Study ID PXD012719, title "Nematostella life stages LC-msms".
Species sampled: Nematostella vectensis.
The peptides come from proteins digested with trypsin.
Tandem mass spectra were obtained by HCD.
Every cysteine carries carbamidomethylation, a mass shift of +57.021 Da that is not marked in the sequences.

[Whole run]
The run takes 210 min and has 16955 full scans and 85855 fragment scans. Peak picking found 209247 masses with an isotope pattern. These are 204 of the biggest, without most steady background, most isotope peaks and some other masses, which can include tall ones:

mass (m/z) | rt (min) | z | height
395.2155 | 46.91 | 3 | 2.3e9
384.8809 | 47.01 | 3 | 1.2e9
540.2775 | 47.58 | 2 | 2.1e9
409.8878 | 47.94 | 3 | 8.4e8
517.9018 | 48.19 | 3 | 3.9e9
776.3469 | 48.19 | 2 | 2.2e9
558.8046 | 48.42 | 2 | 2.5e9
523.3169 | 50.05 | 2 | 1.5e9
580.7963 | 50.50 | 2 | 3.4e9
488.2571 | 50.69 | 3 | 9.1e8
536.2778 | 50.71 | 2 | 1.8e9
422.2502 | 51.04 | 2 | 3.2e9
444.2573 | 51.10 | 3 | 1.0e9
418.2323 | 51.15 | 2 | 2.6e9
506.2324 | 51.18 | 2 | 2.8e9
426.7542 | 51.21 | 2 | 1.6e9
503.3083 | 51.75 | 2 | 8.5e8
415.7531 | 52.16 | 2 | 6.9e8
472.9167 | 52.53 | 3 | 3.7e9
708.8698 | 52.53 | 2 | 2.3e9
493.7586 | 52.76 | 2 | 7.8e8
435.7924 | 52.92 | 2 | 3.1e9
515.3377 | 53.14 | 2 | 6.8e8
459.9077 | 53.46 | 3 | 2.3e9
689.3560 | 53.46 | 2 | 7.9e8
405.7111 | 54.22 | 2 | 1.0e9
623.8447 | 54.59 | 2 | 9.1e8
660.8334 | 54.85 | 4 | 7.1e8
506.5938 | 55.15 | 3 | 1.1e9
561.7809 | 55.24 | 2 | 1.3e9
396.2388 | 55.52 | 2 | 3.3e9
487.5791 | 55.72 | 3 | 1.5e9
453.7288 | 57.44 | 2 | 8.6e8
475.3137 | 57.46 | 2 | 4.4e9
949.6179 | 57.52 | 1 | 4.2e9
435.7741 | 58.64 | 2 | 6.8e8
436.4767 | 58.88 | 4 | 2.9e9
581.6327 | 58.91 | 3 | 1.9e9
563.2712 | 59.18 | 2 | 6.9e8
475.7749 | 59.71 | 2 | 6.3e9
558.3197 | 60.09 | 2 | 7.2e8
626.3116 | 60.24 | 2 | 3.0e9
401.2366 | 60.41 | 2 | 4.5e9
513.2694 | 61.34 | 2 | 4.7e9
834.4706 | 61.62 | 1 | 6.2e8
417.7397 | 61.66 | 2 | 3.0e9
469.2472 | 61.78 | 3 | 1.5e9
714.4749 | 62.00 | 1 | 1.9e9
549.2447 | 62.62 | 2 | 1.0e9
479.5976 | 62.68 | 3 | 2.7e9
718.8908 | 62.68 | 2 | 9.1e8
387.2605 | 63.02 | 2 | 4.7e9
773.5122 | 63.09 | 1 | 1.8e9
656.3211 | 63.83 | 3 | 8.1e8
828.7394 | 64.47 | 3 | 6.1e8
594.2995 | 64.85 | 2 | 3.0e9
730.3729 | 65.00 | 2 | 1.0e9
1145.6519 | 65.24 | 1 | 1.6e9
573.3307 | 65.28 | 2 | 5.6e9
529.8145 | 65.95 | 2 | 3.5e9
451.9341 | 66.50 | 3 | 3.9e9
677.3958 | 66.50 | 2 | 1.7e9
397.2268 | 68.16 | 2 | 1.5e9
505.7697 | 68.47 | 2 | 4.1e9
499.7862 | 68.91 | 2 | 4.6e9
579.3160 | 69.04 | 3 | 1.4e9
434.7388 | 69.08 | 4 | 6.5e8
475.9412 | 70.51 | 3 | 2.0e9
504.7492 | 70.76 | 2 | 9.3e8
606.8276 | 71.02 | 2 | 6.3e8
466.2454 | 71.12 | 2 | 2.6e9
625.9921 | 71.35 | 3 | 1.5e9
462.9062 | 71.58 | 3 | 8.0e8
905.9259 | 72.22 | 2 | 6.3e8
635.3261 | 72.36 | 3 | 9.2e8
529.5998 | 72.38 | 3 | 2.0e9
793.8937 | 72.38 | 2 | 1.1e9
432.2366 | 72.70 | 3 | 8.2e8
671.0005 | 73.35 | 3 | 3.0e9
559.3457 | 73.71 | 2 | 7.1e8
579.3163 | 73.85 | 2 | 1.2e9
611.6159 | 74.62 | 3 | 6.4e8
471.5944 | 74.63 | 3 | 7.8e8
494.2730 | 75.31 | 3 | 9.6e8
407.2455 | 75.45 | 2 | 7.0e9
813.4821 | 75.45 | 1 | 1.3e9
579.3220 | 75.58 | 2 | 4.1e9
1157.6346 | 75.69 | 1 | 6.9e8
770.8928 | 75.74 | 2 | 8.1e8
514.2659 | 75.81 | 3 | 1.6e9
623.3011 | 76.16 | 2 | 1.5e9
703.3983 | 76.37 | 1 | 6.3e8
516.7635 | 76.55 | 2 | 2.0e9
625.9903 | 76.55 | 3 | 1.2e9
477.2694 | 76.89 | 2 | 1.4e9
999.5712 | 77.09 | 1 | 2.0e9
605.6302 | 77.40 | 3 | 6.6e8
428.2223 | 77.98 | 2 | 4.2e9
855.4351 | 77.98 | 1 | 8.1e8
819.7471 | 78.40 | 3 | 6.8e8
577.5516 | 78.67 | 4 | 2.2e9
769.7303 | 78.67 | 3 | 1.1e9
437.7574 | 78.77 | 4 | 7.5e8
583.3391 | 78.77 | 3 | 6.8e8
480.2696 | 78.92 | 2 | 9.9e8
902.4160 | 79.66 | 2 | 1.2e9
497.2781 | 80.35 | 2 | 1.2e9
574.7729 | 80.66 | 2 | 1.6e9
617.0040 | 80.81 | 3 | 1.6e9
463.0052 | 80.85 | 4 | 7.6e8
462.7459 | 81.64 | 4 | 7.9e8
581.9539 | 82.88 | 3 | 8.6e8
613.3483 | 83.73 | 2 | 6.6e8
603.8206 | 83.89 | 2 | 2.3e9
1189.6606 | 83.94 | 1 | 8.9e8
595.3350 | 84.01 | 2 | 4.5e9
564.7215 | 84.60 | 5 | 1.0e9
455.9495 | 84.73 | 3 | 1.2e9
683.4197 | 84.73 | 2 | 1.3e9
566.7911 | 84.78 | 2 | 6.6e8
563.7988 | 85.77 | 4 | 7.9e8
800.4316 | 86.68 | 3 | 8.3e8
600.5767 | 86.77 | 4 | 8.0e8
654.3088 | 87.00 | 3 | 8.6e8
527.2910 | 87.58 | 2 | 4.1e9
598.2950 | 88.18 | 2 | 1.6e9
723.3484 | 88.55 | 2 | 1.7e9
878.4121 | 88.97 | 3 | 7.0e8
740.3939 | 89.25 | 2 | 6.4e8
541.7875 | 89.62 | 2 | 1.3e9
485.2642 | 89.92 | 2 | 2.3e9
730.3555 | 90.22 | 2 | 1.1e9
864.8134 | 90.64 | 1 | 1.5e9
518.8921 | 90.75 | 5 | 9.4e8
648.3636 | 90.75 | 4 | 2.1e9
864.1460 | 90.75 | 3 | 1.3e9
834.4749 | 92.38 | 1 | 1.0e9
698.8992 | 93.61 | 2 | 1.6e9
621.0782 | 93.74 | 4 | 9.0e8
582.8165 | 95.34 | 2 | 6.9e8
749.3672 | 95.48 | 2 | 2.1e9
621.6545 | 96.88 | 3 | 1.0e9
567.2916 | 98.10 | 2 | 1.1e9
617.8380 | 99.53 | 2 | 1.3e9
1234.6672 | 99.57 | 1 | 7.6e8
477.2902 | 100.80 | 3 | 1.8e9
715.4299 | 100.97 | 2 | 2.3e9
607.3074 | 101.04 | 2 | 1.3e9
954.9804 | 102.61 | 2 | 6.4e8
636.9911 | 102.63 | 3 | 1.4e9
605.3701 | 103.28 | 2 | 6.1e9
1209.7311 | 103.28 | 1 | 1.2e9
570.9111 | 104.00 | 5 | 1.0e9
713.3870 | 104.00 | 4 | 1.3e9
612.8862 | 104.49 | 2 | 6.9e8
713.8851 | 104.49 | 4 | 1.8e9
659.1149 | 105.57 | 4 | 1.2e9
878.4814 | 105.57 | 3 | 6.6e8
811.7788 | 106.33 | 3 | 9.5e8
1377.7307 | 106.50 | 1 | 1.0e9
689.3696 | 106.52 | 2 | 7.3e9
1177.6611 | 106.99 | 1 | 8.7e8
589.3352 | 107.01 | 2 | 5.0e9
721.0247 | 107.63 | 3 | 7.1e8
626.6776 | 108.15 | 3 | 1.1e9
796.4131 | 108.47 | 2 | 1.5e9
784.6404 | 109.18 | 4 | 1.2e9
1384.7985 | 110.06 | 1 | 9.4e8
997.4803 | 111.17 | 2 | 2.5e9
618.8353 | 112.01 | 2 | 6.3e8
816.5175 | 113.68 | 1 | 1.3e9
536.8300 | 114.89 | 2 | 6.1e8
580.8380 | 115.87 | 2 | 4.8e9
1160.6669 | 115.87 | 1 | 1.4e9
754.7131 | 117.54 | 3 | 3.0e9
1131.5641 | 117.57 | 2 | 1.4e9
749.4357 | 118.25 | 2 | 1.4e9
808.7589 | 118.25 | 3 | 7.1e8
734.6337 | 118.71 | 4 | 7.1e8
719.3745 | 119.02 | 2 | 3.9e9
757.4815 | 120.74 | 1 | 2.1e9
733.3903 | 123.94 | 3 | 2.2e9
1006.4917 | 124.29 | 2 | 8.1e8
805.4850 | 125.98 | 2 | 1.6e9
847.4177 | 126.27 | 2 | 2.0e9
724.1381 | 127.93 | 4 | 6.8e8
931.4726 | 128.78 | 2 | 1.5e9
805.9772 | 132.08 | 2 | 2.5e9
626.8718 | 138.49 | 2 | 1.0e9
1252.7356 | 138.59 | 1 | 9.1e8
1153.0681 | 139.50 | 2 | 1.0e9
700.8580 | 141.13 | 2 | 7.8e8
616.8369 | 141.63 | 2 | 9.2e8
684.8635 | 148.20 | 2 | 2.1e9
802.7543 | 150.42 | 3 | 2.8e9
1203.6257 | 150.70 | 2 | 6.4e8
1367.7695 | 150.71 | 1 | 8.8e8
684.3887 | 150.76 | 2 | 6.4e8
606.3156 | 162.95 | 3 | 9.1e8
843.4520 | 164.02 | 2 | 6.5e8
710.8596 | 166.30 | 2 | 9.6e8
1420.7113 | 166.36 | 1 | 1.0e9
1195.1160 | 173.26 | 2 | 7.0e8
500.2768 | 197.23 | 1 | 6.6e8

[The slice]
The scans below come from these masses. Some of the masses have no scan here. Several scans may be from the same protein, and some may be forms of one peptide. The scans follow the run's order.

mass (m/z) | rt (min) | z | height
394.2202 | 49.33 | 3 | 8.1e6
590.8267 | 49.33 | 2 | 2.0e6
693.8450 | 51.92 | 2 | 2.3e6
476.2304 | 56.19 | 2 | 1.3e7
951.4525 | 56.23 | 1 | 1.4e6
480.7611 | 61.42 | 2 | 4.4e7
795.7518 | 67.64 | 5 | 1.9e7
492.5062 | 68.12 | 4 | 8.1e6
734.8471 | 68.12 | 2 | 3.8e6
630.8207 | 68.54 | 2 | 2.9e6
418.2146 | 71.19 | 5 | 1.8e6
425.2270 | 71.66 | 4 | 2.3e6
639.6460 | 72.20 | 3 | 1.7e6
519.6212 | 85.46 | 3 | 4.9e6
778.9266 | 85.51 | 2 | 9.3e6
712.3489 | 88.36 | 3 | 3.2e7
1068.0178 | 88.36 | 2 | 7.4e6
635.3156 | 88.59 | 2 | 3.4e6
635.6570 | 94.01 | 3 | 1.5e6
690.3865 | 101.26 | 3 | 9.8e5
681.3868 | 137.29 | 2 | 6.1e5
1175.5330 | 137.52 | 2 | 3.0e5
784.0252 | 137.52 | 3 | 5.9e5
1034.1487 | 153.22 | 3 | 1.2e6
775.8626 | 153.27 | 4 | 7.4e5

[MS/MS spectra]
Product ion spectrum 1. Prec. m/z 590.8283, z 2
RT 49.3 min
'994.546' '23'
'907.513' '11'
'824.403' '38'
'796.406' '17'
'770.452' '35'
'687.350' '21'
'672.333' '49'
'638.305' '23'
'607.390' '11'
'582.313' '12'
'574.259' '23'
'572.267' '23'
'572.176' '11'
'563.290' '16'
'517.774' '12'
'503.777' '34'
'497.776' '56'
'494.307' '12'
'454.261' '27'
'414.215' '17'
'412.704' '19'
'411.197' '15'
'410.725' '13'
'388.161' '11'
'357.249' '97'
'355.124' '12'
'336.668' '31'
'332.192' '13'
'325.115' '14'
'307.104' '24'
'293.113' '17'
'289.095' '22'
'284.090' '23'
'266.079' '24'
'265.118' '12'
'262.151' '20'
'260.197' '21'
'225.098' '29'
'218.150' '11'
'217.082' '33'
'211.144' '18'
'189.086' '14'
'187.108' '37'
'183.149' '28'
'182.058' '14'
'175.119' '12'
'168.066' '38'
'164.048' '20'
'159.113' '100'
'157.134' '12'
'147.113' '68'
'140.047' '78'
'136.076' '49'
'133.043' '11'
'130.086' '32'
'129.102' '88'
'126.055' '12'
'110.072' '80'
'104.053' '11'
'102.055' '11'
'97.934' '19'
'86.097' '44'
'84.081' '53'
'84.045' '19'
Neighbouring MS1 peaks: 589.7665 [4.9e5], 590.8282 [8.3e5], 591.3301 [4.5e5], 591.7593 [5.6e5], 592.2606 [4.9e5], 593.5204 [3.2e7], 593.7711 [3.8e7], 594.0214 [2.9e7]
Possible peptides:
  SVSHYLHPLK - 99%
Protein: Endophilin-B1 (NEMVEDRAFT_v1g169360, A7SDK8)
What each peak is: {"y1": 147.11, "y2": 260.20, "y3": 357.25, "y4": 494.31, "y5": 607.39, "y6": 770.45, "y7": 907.51, "y7^2": 454.26, "y8": 994.55, "y8^2": 497.78, "b2": 187.11, "b4": 411.20, "b5": 574.26, "b6": 687.35, "b7": 824.40, "b7^2": 412.70, "b9^2": 517.77, "y1-18": 129.10, "y1-17": 130.09, "a2": 159.11, "a7": 796.41, "precursor-17^2": 582.31, "PL-28 internal": 183.15, "PL internal": 211.14, "SH internal": 225.10, "SHY internal": 388.16, "HYL internal": 414.22, "immonium K-17": 84.08, "immonium L/I": 86.10, "immonium H": 110.07, "immonium Y": 136.08}

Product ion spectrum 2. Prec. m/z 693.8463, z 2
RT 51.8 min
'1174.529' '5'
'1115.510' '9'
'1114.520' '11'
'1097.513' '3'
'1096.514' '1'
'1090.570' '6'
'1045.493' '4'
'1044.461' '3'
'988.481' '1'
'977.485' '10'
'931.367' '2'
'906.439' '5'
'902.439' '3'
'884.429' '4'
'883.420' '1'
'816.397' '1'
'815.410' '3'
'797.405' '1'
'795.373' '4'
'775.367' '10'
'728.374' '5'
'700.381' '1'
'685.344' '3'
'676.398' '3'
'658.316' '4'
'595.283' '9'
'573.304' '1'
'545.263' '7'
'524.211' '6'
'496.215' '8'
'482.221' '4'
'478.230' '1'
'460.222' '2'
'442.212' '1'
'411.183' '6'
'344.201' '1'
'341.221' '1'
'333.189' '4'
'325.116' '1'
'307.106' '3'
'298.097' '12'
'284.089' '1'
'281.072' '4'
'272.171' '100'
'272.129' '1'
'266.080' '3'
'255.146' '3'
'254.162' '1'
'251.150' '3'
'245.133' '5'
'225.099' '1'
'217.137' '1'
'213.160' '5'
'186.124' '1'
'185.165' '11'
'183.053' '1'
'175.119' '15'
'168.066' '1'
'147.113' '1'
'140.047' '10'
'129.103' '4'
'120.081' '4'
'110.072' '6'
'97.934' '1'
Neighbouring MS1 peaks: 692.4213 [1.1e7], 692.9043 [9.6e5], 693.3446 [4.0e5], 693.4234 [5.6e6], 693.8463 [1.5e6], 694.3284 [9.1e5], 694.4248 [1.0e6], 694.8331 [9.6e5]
Possible peptides:
  VIEGNVTEPDGTR - 99%
Protein: receptor protein-tyrosine kinase (NEMVEDRAFT_v1g1620, A7SZN9)
What each peak is: {"y1": 175.12, "y3": 333.19, "y5": 545.26, "y7": 775.37, "y9": 988.48, "y10": 1045.49, "y11": 1174.53, "b2": 213.16, "a2": 185.17, "precursor-17^2": 685.34}

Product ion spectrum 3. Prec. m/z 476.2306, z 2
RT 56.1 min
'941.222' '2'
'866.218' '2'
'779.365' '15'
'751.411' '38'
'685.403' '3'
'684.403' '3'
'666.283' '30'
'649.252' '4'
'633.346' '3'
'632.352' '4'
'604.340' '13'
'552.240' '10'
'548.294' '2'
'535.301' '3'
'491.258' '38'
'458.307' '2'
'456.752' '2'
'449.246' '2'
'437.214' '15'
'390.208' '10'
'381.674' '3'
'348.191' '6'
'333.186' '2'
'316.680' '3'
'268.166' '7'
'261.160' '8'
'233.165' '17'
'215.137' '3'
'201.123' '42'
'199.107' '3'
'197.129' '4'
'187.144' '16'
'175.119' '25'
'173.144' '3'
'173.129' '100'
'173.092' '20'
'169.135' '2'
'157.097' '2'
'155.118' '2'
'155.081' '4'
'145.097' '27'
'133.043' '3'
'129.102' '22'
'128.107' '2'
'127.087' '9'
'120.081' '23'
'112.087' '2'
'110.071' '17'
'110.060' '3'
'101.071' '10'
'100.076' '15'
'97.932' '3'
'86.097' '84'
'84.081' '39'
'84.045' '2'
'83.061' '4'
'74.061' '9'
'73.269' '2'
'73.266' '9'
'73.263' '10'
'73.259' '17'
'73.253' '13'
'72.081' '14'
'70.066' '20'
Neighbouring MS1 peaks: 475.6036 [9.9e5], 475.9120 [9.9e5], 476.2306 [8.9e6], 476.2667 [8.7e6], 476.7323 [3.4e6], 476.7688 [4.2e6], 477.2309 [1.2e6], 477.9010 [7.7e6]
Possible peptides:
  ATLNDFDR - 99%
Protein: Large ribosomal subunit protein eL14 (NEMVEDRAFT_v1g244001, A7SAM6)
What each peak is: {"y1": 175.12, "y3": 437.21, "y4": 552.24, "y5": 666.28, "y6": 779.37, "b2": 173.09, "y5-17": 649.25, "y6-17^2": 381.67, "b2-18": 155.08, "b3-18": 268.17, "a2": 145.10, "immonium T": 74.06, "immonium L/I": 86.10, "immonium R-17": 112.09, "immonium F": 120.08}
Further peaks fit a co-eluting peptide: TVFITGASR, 2+, precursor 476.27. Ions: b2 201.12, y3 333.19, b3 348.19, y4 390.21, y5 491.26, y6 604.34, y7 751.41

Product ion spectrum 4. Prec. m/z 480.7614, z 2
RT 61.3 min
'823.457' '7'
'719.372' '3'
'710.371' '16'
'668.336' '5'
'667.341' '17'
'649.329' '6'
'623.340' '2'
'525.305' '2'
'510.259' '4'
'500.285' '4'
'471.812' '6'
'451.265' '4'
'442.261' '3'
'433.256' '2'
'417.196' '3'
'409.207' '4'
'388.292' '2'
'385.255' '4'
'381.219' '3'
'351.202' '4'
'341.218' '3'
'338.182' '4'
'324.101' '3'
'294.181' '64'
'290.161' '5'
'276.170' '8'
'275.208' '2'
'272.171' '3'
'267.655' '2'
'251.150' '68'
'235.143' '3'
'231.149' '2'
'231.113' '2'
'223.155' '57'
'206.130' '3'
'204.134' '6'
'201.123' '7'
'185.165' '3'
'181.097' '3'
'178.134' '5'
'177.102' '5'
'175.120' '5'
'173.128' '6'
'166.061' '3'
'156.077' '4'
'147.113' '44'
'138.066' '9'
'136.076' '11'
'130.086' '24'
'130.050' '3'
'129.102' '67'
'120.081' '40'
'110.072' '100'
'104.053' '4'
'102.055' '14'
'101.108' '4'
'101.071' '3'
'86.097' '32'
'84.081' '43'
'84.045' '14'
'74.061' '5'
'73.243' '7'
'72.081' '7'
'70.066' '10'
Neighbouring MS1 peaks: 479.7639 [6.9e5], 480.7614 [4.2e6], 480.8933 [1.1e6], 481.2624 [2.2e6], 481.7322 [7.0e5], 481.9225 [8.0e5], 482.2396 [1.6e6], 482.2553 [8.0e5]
Possible peptides:
  HLSLTDFK - 99%
Protein: Large ribosomal subunit protein eL14 (NEMVEDRAFT_v1g244001, A7SAM6)
What each peak is: {"y1": 147.11, "y2": 294.18, "y3": 409.21, "y4": 510.26, "y5": 623.34, "y6": 710.37, "y7": 823.46, "b2": 251.15, "b3": 338.18, "b4": 451.27, "b6": 667.34, "y1-18": 129.10, "y1-17": 130.09, "y2-18": 276.17, "b4-18": 433.26, "b5-18^2": 267.66, "b6-18": 649.33, "a2": 223.16, "LS-28 internal": 173.13, "LS internal": 201.12, "SLTD internal": 417.20, "immonium T": 74.06, "immonium K-17": 84.08, "immonium L/I": 86.10, "immonium K": 101.11, "immonium H": 110.07, "immonium F": 120.08}

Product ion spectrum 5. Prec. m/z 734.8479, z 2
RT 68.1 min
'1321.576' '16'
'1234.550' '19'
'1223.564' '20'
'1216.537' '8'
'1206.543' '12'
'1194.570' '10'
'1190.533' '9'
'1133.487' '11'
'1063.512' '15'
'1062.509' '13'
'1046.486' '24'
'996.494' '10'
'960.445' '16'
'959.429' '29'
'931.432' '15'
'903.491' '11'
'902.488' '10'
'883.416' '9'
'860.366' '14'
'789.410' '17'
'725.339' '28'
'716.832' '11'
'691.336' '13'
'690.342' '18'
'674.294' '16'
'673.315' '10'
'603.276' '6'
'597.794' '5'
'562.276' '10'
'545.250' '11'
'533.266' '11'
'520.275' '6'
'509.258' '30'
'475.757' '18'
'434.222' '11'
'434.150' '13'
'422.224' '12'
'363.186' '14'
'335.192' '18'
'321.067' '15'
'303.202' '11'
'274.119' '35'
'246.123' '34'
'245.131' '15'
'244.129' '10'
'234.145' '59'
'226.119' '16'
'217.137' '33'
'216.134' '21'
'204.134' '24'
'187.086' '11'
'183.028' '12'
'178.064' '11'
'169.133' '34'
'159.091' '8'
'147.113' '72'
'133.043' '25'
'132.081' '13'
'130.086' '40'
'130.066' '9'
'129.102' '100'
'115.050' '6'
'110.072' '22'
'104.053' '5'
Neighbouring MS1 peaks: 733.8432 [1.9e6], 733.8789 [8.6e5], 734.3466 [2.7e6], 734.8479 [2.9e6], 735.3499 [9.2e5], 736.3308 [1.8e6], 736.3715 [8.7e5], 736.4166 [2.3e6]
Possible peptides: none found

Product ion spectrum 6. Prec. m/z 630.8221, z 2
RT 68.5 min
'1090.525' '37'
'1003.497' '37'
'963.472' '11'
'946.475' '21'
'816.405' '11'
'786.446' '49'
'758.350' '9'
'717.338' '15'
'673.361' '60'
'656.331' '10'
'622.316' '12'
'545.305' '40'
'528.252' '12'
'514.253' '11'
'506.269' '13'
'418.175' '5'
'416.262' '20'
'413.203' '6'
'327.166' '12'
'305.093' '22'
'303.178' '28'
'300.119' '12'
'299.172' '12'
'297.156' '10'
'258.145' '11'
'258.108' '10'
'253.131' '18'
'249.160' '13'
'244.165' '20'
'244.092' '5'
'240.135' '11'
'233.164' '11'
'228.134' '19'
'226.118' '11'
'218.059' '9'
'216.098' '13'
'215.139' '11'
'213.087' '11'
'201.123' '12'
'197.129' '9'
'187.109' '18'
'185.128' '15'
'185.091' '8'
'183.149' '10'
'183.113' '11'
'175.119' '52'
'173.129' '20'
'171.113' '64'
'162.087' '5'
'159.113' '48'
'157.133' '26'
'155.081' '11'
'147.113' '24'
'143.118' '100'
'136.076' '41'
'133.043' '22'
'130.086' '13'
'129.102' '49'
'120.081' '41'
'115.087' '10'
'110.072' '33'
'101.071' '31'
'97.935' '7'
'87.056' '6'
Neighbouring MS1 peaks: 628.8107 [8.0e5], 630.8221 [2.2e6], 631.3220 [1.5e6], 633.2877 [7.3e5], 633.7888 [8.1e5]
Possible peptides:
  GLSGCLQEIQR - 99%
Protein: Aladin seven-bladed propeller domain-containing protein (NEMVEDRAFT_v1g183365, A7RYA9)
What each peak is: {"y1": 175.12, "y2": 303.18, "y3": 416.26, "y4": 545.31, "y5": 673.36, "y6": 786.45, "y7": 946.48, "y8": 1003.50, "y9": 1090.53, "b2": 171.11, "b3": 258.15, "y5-17": 656.33, "b3-18": 240.14, "b4-18": 297.16, "a2": 143.12, "LS-28 internal": 173.13, "LS-18 internal": 183.11, "LS internal": 201.12, "GC internal": 218.06, "QE internal": 258.11, "SGC internal": 305.09, "LSGC internal": 418.18, "immonium Q": 101.07, "immonium C(cam)": 133.04}

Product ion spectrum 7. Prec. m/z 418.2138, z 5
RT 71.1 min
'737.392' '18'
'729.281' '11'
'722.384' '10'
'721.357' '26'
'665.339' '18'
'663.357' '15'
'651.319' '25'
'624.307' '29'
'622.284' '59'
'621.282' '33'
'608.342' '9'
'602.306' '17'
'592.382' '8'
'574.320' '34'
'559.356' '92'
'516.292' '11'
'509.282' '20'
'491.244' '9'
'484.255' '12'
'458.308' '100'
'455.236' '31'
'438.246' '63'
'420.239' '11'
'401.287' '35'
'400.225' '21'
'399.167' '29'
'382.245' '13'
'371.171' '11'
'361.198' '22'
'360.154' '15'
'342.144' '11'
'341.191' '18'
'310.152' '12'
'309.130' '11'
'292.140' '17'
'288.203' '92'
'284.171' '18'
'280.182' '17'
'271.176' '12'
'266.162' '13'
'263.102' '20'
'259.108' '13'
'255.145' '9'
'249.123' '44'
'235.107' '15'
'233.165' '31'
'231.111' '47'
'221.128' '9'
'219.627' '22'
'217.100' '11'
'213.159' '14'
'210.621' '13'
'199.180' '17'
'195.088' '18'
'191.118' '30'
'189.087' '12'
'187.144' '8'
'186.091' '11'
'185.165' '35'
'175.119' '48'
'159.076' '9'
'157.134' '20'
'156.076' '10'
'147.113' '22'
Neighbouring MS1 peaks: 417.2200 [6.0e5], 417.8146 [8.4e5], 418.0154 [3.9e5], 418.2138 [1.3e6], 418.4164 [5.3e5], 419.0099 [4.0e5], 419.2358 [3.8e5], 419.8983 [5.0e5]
Possible peptides: unidentified

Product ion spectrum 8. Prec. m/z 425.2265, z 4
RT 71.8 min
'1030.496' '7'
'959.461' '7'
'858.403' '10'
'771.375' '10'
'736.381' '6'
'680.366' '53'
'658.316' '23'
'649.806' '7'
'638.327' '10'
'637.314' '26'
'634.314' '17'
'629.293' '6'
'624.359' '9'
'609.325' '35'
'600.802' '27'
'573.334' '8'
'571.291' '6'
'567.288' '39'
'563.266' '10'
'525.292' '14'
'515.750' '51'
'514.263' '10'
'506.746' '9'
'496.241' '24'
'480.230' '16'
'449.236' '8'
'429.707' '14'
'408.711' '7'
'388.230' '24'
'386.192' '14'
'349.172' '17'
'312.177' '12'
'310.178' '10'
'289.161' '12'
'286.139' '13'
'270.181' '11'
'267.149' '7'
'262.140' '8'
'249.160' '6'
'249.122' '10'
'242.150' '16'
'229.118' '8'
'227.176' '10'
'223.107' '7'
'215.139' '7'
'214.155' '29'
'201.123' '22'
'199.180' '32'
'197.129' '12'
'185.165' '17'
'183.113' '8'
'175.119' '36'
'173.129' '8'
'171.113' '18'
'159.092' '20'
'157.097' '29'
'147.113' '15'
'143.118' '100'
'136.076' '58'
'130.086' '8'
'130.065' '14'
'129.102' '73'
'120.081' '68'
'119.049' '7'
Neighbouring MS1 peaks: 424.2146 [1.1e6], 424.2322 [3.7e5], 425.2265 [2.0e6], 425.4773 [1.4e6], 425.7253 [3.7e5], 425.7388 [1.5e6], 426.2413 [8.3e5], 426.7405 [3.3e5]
Possible peptides:
  (+43.01)-LLLDGIATSHANHHR - 85%
Protein: Endophilin-B1 (NEMVEDRAFT_v1g169360, A7SDK8)
What each peak is: {"y1": 175.12, "y2": 312.18, "y3": 449.24, "y5": 634.31, "y6": 771.38, "y6^2": 386.19, "y7": 858.40, "y7^2": 429.71, "y8": 959.46, "y8^2": 480.23, "y9": 1030.50, "y9^2": 515.75, "y11^2": 600.80, "y12^2": 658.32, "b1": 157.10, "b2": 270.18, "y9-18^2": 506.75, "y12-17^2": 649.81, "a1": 129.10, "GIA internal": 242.15, "LDG internal": 286.14}

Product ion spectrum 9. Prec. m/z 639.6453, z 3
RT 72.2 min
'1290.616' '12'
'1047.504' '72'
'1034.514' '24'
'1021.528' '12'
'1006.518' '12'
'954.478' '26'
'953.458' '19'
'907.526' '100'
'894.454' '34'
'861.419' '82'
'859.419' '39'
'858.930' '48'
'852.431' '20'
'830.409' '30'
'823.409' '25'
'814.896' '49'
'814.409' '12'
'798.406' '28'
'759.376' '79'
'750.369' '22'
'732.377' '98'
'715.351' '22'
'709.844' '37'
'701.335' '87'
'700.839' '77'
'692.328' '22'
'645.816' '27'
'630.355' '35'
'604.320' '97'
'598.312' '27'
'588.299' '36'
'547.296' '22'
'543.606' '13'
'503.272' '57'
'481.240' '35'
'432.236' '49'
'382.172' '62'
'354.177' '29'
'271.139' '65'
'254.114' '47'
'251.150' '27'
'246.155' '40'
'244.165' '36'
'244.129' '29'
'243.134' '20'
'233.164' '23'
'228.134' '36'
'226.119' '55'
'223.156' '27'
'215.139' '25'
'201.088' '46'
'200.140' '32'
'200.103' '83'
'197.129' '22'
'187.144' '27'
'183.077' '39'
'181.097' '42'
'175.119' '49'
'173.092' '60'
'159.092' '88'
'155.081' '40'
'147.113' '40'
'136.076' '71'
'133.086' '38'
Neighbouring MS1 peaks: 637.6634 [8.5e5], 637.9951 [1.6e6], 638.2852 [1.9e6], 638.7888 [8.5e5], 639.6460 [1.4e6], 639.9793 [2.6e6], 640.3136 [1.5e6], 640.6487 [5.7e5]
Possible peptides:
  EAAQVQDKWEQTAWAR - 99%
Protein: Large ribosomal subunit protein eL14 (NEMVEDRAFT_v1g244001, A7SAM6)
What each peak is: {"y1": 175.12, "y2": 246.16, "y3": 432.24, "y4": 503.27, "y5": 604.32, "y6": 732.38, "y7": 861.42, "y8": 1047.50, "y9^2": 588.30, "y10": 1290.62, "y10^2": 645.82, "y11^2": 709.84, "y12^2": 759.38, "y13^2": 823.41, "y14^2": 858.93, "y15^2": 894.45, "b2": 201.09, "y6-17": 715.35, "y11-18^2": 700.84, "y11-17^2": 701.34, "y12-18^2": 750.37, "y13-18^2": 814.41, "y13-17^2": 814.90, "b2-18": 183.08, "b3-18": 254.11, "b4-18": 382.17, "b5-18": 481.24, "b8-18": 852.43, "a2": 173.09, "a3": 244.13, "AQ internal": 200.10, "QV-28 internal": 200.14, "QV internal": 228.13, "AAQ internal": 271.14, "immonium W": 159.09}

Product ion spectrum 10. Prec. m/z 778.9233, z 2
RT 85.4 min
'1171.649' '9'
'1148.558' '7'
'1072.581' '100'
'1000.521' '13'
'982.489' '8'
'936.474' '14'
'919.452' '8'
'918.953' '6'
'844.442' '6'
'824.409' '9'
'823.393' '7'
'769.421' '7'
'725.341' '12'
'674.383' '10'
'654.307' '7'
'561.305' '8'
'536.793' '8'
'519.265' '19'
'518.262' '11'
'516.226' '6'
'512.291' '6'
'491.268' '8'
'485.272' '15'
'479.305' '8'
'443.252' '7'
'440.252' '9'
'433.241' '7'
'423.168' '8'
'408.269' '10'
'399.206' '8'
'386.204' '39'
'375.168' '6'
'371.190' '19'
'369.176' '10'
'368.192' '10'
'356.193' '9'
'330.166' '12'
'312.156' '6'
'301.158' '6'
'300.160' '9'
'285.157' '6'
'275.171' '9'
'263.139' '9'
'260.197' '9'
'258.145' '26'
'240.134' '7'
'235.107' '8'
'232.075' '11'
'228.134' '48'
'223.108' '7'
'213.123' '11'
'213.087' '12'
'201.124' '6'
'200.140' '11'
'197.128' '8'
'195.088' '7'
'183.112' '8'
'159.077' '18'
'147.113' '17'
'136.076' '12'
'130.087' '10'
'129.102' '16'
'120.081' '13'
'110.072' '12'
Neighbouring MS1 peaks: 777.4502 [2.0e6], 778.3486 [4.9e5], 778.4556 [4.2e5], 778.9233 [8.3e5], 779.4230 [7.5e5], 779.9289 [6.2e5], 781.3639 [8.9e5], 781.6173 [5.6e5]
Possible peptides:
  SAVQVPMAVIQTANK - 99%
Protein: Formimidoyltransferase-cyclodeaminase (NEMVEDRAFT_v1g162049, A7RRV9)
What each peak is: {"y1": 147.11, "y4": 433.24, "y5": 561.31, "y6": 674.38, "y10": 1072.58, "y10^2": 536.79, "y11": 1171.65, "b2": 159.08, "b3": 258.15, "b4": 386.20, "b5": 485.27, "y1-18": 129.10, "y1-17": 130.09, "b3-18": 240.13, "b4-18": 368.19, "b4-17": 369.18, "VPMA internal": 399.21, "PMAVI internal": 512.29}

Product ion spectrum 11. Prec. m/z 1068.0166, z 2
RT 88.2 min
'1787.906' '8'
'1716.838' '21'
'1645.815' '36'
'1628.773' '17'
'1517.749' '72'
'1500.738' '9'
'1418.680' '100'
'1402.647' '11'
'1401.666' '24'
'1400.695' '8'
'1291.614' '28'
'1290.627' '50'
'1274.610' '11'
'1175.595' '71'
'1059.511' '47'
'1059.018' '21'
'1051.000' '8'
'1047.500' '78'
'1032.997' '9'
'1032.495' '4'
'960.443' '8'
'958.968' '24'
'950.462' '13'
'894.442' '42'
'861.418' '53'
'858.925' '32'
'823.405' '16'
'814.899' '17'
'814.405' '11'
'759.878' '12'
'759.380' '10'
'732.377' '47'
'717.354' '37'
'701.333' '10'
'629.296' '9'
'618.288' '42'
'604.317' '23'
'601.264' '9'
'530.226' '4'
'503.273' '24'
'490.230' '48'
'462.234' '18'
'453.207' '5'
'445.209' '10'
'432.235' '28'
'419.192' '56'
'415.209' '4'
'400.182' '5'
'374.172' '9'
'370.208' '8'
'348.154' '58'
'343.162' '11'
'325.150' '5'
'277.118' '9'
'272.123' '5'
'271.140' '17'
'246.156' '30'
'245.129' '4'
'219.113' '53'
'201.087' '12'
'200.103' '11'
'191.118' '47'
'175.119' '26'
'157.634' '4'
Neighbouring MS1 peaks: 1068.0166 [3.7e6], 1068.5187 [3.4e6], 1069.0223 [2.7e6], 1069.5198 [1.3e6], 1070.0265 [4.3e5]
Compared with scan 9, this peptide measures about 218.10 Da heavier. Recurring here: that scan's y6, y7, y8, y10, y12^2, y13^2, y14^2 and y15^2. Shifted by that mass: scan 9's b2 to 419.19 (b4 here).
Possible peptides:
  AFEAAQVQDKWEQTAWAR - 99%
Protein: Large ribosomal subunit protein eL14 (NEMVEDRAFT_v1g244001, A7SAM6)
What each peak is: {"y1": 175.12, "y2": 246.16, "y3": 432.24, "y4": 503.27, "y5": 604.32, "y6": 732.38, "y7": 861.42, "y8": 1047.50, "y9": 1175.60, "y10": 1290.63, "y11": 1418.68, "y12": 1517.75, "y12^2": 759.38, "y13": 1645.82, "y13^2": 823.41, "y14": 1716.84, "y14^2": 858.93, "y15^2": 894.44, "y16^2": 958.97, "y17^2": 1032.50, "b2": 219.11, "b3": 348.15, "b4": 419.19, "b5": 490.23, "b6": 618.29, "b7": 717.35, "b9": 960.44, "b11": 1274.61, "y3-17": 415.21, "y11-17": 1401.67, "y11-17^2": 701.33, "y12-17": 1500.74, "y13-17": 1628.77, "y13-18^2": 814.41, "y13-17^2": 814.90, "y16-17^2": 950.46, "b6-17": 601.26, "b11-17^2": 629.30, "a2": 191.12, "a5": 462.23, "precursor-18^2": 1059.02, "precursor-17^2": 1059.51, "AQ internal": 200.10, "EA internal": 201.09, "AAQ internal": 271.14, "EAA internal": 272.12, "FE internal": 277.12, "VQD internal": 343.16, "AAQV internal": 370.21, "EAAQ internal": 400.18, "y12^2 isotope": 759.88, "y17^2 isotope": 1033.00}

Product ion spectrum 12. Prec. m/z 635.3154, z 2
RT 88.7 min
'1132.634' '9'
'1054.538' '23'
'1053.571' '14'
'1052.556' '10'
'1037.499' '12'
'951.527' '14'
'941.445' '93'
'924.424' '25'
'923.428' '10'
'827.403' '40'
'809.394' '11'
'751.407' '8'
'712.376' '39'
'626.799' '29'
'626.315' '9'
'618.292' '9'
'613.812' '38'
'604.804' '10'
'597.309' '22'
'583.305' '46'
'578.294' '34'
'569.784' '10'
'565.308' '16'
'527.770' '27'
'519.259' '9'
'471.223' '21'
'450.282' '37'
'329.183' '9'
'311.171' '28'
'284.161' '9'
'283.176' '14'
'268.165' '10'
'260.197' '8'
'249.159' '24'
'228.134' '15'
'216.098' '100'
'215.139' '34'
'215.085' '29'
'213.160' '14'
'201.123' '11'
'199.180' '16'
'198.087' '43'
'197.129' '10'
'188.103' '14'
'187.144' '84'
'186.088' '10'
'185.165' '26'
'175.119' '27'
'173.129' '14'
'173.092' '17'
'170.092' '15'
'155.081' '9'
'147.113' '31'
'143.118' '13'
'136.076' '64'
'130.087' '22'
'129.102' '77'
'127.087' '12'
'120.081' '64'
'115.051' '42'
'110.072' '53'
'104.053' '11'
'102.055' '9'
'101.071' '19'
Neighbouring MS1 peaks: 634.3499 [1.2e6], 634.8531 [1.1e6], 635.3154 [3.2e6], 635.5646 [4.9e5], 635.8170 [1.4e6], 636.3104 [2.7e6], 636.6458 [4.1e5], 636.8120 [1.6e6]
Possible peptides:
  (+43.01)-ATLNDFDRFK - 90%
Protein: Large ribosomal subunit protein eL14 (NEMVEDRAFT_v1g244001, A7SAM6)
What each peak is: {"y1": 147.11, "y3": 450.28, "y4": 565.31, "y5": 712.38, "y6": 827.40, "y7": 941.45, "y7^2": 471.22, "y8": 1054.54, "y8^2": 527.77, "y9^2": 578.29, "b1": 115.05, "b2": 216.10, "b3": 329.18, "y1-18": 129.10, "y1-17": 130.09, "y6-18": 809.39, "y7-18": 923.43, "y7-17": 924.42, "y8-17": 1037.50, "y8-17^2": 519.26, "y9-17^2": 569.78, "b2-18": 198.09, "b3-18": 311.17, "a2": 188.10, "precursor-18^2": 626.32, "precursor-17^2": 626.80, "TL-28 internal": 187.14, "TL-18 internal": 197.13, "TL internal": 215.14, "LN internal": 228.13, "immonium F": 120.08}

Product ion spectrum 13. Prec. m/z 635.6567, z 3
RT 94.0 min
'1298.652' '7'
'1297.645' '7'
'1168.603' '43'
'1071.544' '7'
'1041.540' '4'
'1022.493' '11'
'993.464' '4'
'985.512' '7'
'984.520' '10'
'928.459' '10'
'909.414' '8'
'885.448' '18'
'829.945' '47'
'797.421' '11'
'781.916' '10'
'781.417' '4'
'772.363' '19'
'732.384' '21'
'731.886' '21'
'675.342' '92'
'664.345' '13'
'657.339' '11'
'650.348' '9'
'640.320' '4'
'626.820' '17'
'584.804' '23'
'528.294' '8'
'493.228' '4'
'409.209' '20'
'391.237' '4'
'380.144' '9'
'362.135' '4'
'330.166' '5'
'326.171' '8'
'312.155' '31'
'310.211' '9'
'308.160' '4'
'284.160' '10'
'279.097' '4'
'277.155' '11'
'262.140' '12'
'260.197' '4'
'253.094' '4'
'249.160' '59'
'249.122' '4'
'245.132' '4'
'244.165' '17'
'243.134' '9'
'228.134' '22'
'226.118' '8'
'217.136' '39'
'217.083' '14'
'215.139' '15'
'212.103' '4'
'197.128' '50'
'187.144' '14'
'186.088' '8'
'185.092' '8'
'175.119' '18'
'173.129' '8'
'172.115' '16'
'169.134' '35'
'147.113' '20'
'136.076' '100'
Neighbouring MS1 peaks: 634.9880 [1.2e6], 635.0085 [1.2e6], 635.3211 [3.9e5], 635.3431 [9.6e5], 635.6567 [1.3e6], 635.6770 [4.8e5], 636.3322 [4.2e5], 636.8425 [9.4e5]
Possible peptides:
  LYDTIEPSVIDEHMLK picked at isotope +2 - 99%
Protein: Dynein regulatory complex subunit 3 (NEMVEDRAFT_v1g244599, A7SDZ3)
What each peak is: {"y1": 147.11, "y2": 260.20, "y3": 391.24, "y4": 528.29, "y5": 657.34, "y6": 772.36, "y7": 885.45, "y8": 984.52, "y9": 1071.54, "y10": 1168.60, "y10^2": 584.80, "y11": 1297.65, "b2": 277.16, "b4": 493.23, "a2": 249.16, "PSV internal": 284.16, "DTI-18 internal": 312.16, "DTI internal": 330.17, "YDT-18 internal": 362.14, "YDT internal": 380.14, "immonium Y": 136.08, "y11 isotope": 1298.65}

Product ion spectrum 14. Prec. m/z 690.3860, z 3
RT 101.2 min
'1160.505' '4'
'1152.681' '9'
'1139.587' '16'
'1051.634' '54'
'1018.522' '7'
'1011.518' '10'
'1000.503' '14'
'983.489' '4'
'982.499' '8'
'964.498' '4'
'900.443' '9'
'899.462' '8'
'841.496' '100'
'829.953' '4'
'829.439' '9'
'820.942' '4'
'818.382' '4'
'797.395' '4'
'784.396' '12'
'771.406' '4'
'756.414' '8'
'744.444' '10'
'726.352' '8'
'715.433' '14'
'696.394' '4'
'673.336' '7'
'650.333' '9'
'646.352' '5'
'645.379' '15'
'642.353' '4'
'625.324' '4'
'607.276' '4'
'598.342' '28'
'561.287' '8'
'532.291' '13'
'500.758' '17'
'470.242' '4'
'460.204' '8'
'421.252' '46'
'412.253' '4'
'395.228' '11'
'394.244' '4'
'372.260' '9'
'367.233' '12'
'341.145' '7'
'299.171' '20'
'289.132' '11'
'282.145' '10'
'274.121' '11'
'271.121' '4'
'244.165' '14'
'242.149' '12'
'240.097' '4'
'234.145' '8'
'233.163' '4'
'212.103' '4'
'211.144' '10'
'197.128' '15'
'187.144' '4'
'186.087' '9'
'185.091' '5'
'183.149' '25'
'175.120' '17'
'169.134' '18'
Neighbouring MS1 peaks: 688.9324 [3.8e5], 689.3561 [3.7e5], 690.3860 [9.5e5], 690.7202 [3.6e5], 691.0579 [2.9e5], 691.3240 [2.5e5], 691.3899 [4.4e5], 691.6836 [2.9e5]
Possible peptides:
  QGLLFTEQTPIPVLCKPK - 99%
Protein: BBSome-interacting protein 1 (bbip1, A7S3I2)
What each peak is: {"y2": 244.17, "y3": 372.26, "y4": 532.29, "y5": 645.38, "y6": 744.44, "y7": 841.50, "y7^2": 421.25, "y9": 1051.63, "y10": 1152.68, "b2": 186.09, "b3": 299.17, "b4": 412.25, "b9": 1018.52, "y12-18^2": 696.39, "y14-17^2": 820.94, "b3-17": 282.15, "b4-18": 394.24, "b4-17": 395.23, "b7-18": 771.41, "b8-18": 899.46, "b8-17": 900.44, "b9-18": 1000.50, "PV-28 internal": 169.13, "PI-28 internal": 183.15, "PV internal": 197.13, "PI internal": 211.14, "LC internal": 274.12, "CK internal": 289.13, "TEQT internal": 460.20, "PVLC internal": 470.24, "PVLCK internal": 598.34}

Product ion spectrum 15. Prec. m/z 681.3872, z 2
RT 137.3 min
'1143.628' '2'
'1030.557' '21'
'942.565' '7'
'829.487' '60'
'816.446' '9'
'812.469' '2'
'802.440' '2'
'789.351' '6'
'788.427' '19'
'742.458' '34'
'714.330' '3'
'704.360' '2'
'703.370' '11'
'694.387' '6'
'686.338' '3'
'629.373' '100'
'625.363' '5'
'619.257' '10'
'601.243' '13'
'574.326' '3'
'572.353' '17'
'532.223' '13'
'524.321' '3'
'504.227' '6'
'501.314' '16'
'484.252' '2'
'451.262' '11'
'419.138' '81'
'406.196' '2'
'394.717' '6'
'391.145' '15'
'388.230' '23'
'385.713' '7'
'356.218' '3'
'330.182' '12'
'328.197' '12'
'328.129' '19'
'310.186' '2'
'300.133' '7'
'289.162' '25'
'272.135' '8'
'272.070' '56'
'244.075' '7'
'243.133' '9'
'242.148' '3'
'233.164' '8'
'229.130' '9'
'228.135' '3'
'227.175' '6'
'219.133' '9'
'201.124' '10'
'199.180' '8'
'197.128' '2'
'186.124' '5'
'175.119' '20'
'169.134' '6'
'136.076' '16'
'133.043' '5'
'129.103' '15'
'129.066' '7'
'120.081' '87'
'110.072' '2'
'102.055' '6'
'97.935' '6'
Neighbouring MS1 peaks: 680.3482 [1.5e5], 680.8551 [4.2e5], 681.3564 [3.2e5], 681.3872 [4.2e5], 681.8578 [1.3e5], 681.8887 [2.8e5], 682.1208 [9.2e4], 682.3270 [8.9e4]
Possible peptides:
  (+43.01)-GKVPVTYLELLS - 35%
Protein: Endophilin-B1 (NEMVEDRAFT_v1g169360, A7SDK8), if the peptide is right
What each peak is: {"y2": 219.13, "b2": 229.13, "b3": 328.20, "b5": 524.32, "b6": 625.36, "b7": 788.43, "b7^2": 394.72, "b8^2": 451.26, "b9": 1030.56, "b10": 1143.63, "y2-18": 201.12, "b3-18": 310.19, "b7-18^2": 385.71, "immonium E": 102.06, "immonium Y": 136.08}

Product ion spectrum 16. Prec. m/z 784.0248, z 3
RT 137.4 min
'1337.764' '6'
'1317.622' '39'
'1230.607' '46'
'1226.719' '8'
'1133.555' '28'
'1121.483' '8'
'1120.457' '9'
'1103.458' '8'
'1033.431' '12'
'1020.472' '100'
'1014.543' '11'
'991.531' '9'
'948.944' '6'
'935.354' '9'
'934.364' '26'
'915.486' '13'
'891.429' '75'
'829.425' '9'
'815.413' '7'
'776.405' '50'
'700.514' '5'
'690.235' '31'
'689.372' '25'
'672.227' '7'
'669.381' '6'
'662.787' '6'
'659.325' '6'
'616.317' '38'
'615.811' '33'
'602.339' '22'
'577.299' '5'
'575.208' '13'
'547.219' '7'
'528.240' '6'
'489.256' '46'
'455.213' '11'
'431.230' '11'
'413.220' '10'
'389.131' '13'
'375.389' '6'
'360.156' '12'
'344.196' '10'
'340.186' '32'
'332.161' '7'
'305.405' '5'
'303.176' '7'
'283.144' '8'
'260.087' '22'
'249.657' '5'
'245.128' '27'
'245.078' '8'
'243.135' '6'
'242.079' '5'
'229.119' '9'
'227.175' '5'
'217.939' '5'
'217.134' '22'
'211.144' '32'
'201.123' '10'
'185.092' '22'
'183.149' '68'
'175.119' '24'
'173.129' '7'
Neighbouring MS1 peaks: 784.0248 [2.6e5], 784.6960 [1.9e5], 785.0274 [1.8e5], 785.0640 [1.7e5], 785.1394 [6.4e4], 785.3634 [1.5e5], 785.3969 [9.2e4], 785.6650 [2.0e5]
Possible peptides:
  SGDEWDPFVSPIEDSSLWQR - 99%
Protein: Aladin seven-bladed propeller domain-containing protein (NEMVEDRAFT_v1g183365, A7RYA9)
What each peak is: {"y1": 175.12, "y2": 303.18, "y3": 489.26, "y3^2": 245.13, "y4": 602.34, "y5": 689.37, "y6": 776.41, "y7": 891.43, "y8": 1020.47, "y9": 1133.56, "y10": 1230.61, "y10^2": 615.81, "y11^2": 659.33, "b3": 260.09, "b4": 389.13, "b5": 575.21, "b6": 690.24, "b8": 934.36, "b9": 1033.43, "b10": 1120.46, "b3-18": 242.08, "b6-18": 672.23, "SL-28 internal": 173.13, "PI-28 internal": 183.15, "SP internal": 185.09, "SL internal": 201.12, "PI internal": 211.14, "IE internal": 243.14, "DE internal": 245.08, "PIE internal": 340.19, "PFV internal": 344.20, "DPF internal": 360.16, "PFVS internal": 431.23, "PIED internal": 455.21, "y10^2 isotope": 616.32}

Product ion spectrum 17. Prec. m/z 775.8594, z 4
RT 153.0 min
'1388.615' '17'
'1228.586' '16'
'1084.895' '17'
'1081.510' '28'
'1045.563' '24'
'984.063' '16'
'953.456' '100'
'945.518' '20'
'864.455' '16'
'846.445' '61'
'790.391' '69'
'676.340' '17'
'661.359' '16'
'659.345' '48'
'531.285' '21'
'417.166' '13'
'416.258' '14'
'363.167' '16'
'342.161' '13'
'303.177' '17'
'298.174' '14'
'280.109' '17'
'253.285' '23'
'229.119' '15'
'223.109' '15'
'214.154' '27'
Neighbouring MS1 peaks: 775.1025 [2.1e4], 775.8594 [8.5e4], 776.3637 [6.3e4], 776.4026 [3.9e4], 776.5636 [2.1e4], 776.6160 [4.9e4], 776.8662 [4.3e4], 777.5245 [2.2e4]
Possible peptides:
  ALQSFIEAQAQYYAQCFQYMQDLQR - 90%
Protein: Endophilin-B1 (NEMVEDRAFT_v1g169360, A7SDK8)
What each peak is: {"y2": 303.18, "y3": 416.26, "y4": 531.29, "y5": 659.35, "y6": 790.39, "y7": 953.46, "y8": 1081.51, "y9": 1228.59, "y10": 1388.62, "DL internal": 229.12, "QSF internal": 363.17}

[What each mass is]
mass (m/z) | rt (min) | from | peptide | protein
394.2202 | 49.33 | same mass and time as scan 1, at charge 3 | SVSHYLHPLK | Endophilin-B1 (A7SDK8)
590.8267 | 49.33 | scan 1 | SVSHYLHPLK | Endophilin-B1 (A7SDK8)
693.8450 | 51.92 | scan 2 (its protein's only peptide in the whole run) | VIEGNVTEPDGTR | receptor protein-tyrosine kinase (A7SZN9) (rests on one peptide)
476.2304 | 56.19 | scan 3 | ATLNDFDR | Large ribosomal subunit protein eL14 (A7SAM6)
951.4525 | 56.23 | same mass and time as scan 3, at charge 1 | ATLNDFDR | Large ribosomal subunit protein eL14 (A7SAM6)
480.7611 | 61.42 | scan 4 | HLSLTDFK | Large ribosomal subunit protein eL14 (A7SAM6)
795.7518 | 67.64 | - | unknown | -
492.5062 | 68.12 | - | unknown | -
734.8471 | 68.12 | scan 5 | unknown | -
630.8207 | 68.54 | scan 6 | GLSGCLQEIQR | Aladin seven-bladed propeller domain-containing protein (A7RYA9)
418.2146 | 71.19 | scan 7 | unknown | -
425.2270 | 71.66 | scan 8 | (+43.01)-LLLDGIATSHANHHR | Endophilin-B1 (A7SDK8)
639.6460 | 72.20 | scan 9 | EAAQVQDKWEQTAWAR | Large ribosomal subunit protein eL14 (A7SAM6)
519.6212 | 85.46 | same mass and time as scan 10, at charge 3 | SAVQVPMAVIQTANK | Formimidoyltransferase-cyclodeaminase (A7RRV9)
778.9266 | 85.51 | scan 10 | SAVQVPMAVIQTANK | Formimidoyltransferase-cyclodeaminase (A7RRV9)
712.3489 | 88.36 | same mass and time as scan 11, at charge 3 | AFEAAQVQDKWEQTAWAR | Large ribosomal subunit protein eL14 (A7SAM6)
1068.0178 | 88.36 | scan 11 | AFEAAQVQDKWEQTAWAR | Large ribosomal subunit protein eL14 (A7SAM6)
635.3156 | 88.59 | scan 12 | (+43.01)-ATLNDFDRFK | Large ribosomal subunit protein eL14 (A7SAM6)
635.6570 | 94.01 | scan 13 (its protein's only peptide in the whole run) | LYDTIEPSVIDEHMLK picked at isotope +2 | Dynein regulatory complex subunit 3 (A7SDZ3) (rests on one peptide)
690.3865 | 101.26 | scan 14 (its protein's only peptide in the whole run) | QGLLFTEQTPIPVLCKPK | bbip1 (rests on one peptide)
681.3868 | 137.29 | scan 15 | (+43.01)-GKVPVTYLELLS (only a guess) | Endophilin-B1 (A7SDK8), if the peptide is right
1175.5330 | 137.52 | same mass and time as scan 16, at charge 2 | SGDEWDPFVSPIEDSSLWQR | Aladin seven-bladed propeller domain-containing protein (A7RYA9)
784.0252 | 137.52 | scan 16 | SGDEWDPFVSPIEDSSLWQR | Aladin seven-bladed propeller domain-containing protein (A7RYA9)
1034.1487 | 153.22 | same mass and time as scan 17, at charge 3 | ALQSFIEAQAQYYAQCFQYMQDLQR | Endophilin-B1 (A7SDK8)
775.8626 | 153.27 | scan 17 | ALQSFIEAQAQYYAQCFQYMQDLQR | Endophilin-B1 (A7SDK8)

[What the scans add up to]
- Scans 1, 8 and 17: 3 peptides of Endophilin-B1 (NEMVEDRAFT_v1g169360, A7SDK8). These scans cover residues 139-148 and 211-250 of its 347 residues. Scan 15 may belong here too.
- Scans 3, 4, 9, 11 and 12: 5 peptides of Large ribosomal subunit protein eL14 (NEMVEDRAFT_v1g244001, A7SAM6). These scans cover residues 54-61, 76-93 and 102-111 of its 136 residues.
- Scans 6 and 16: 2 peptides of Aladin seven-bladed propeller domain-containing protein (NEMVEDRAFT_v1g183365, A7RYA9). These scans cover residues 65-84 and 93-103 of its 447 residues.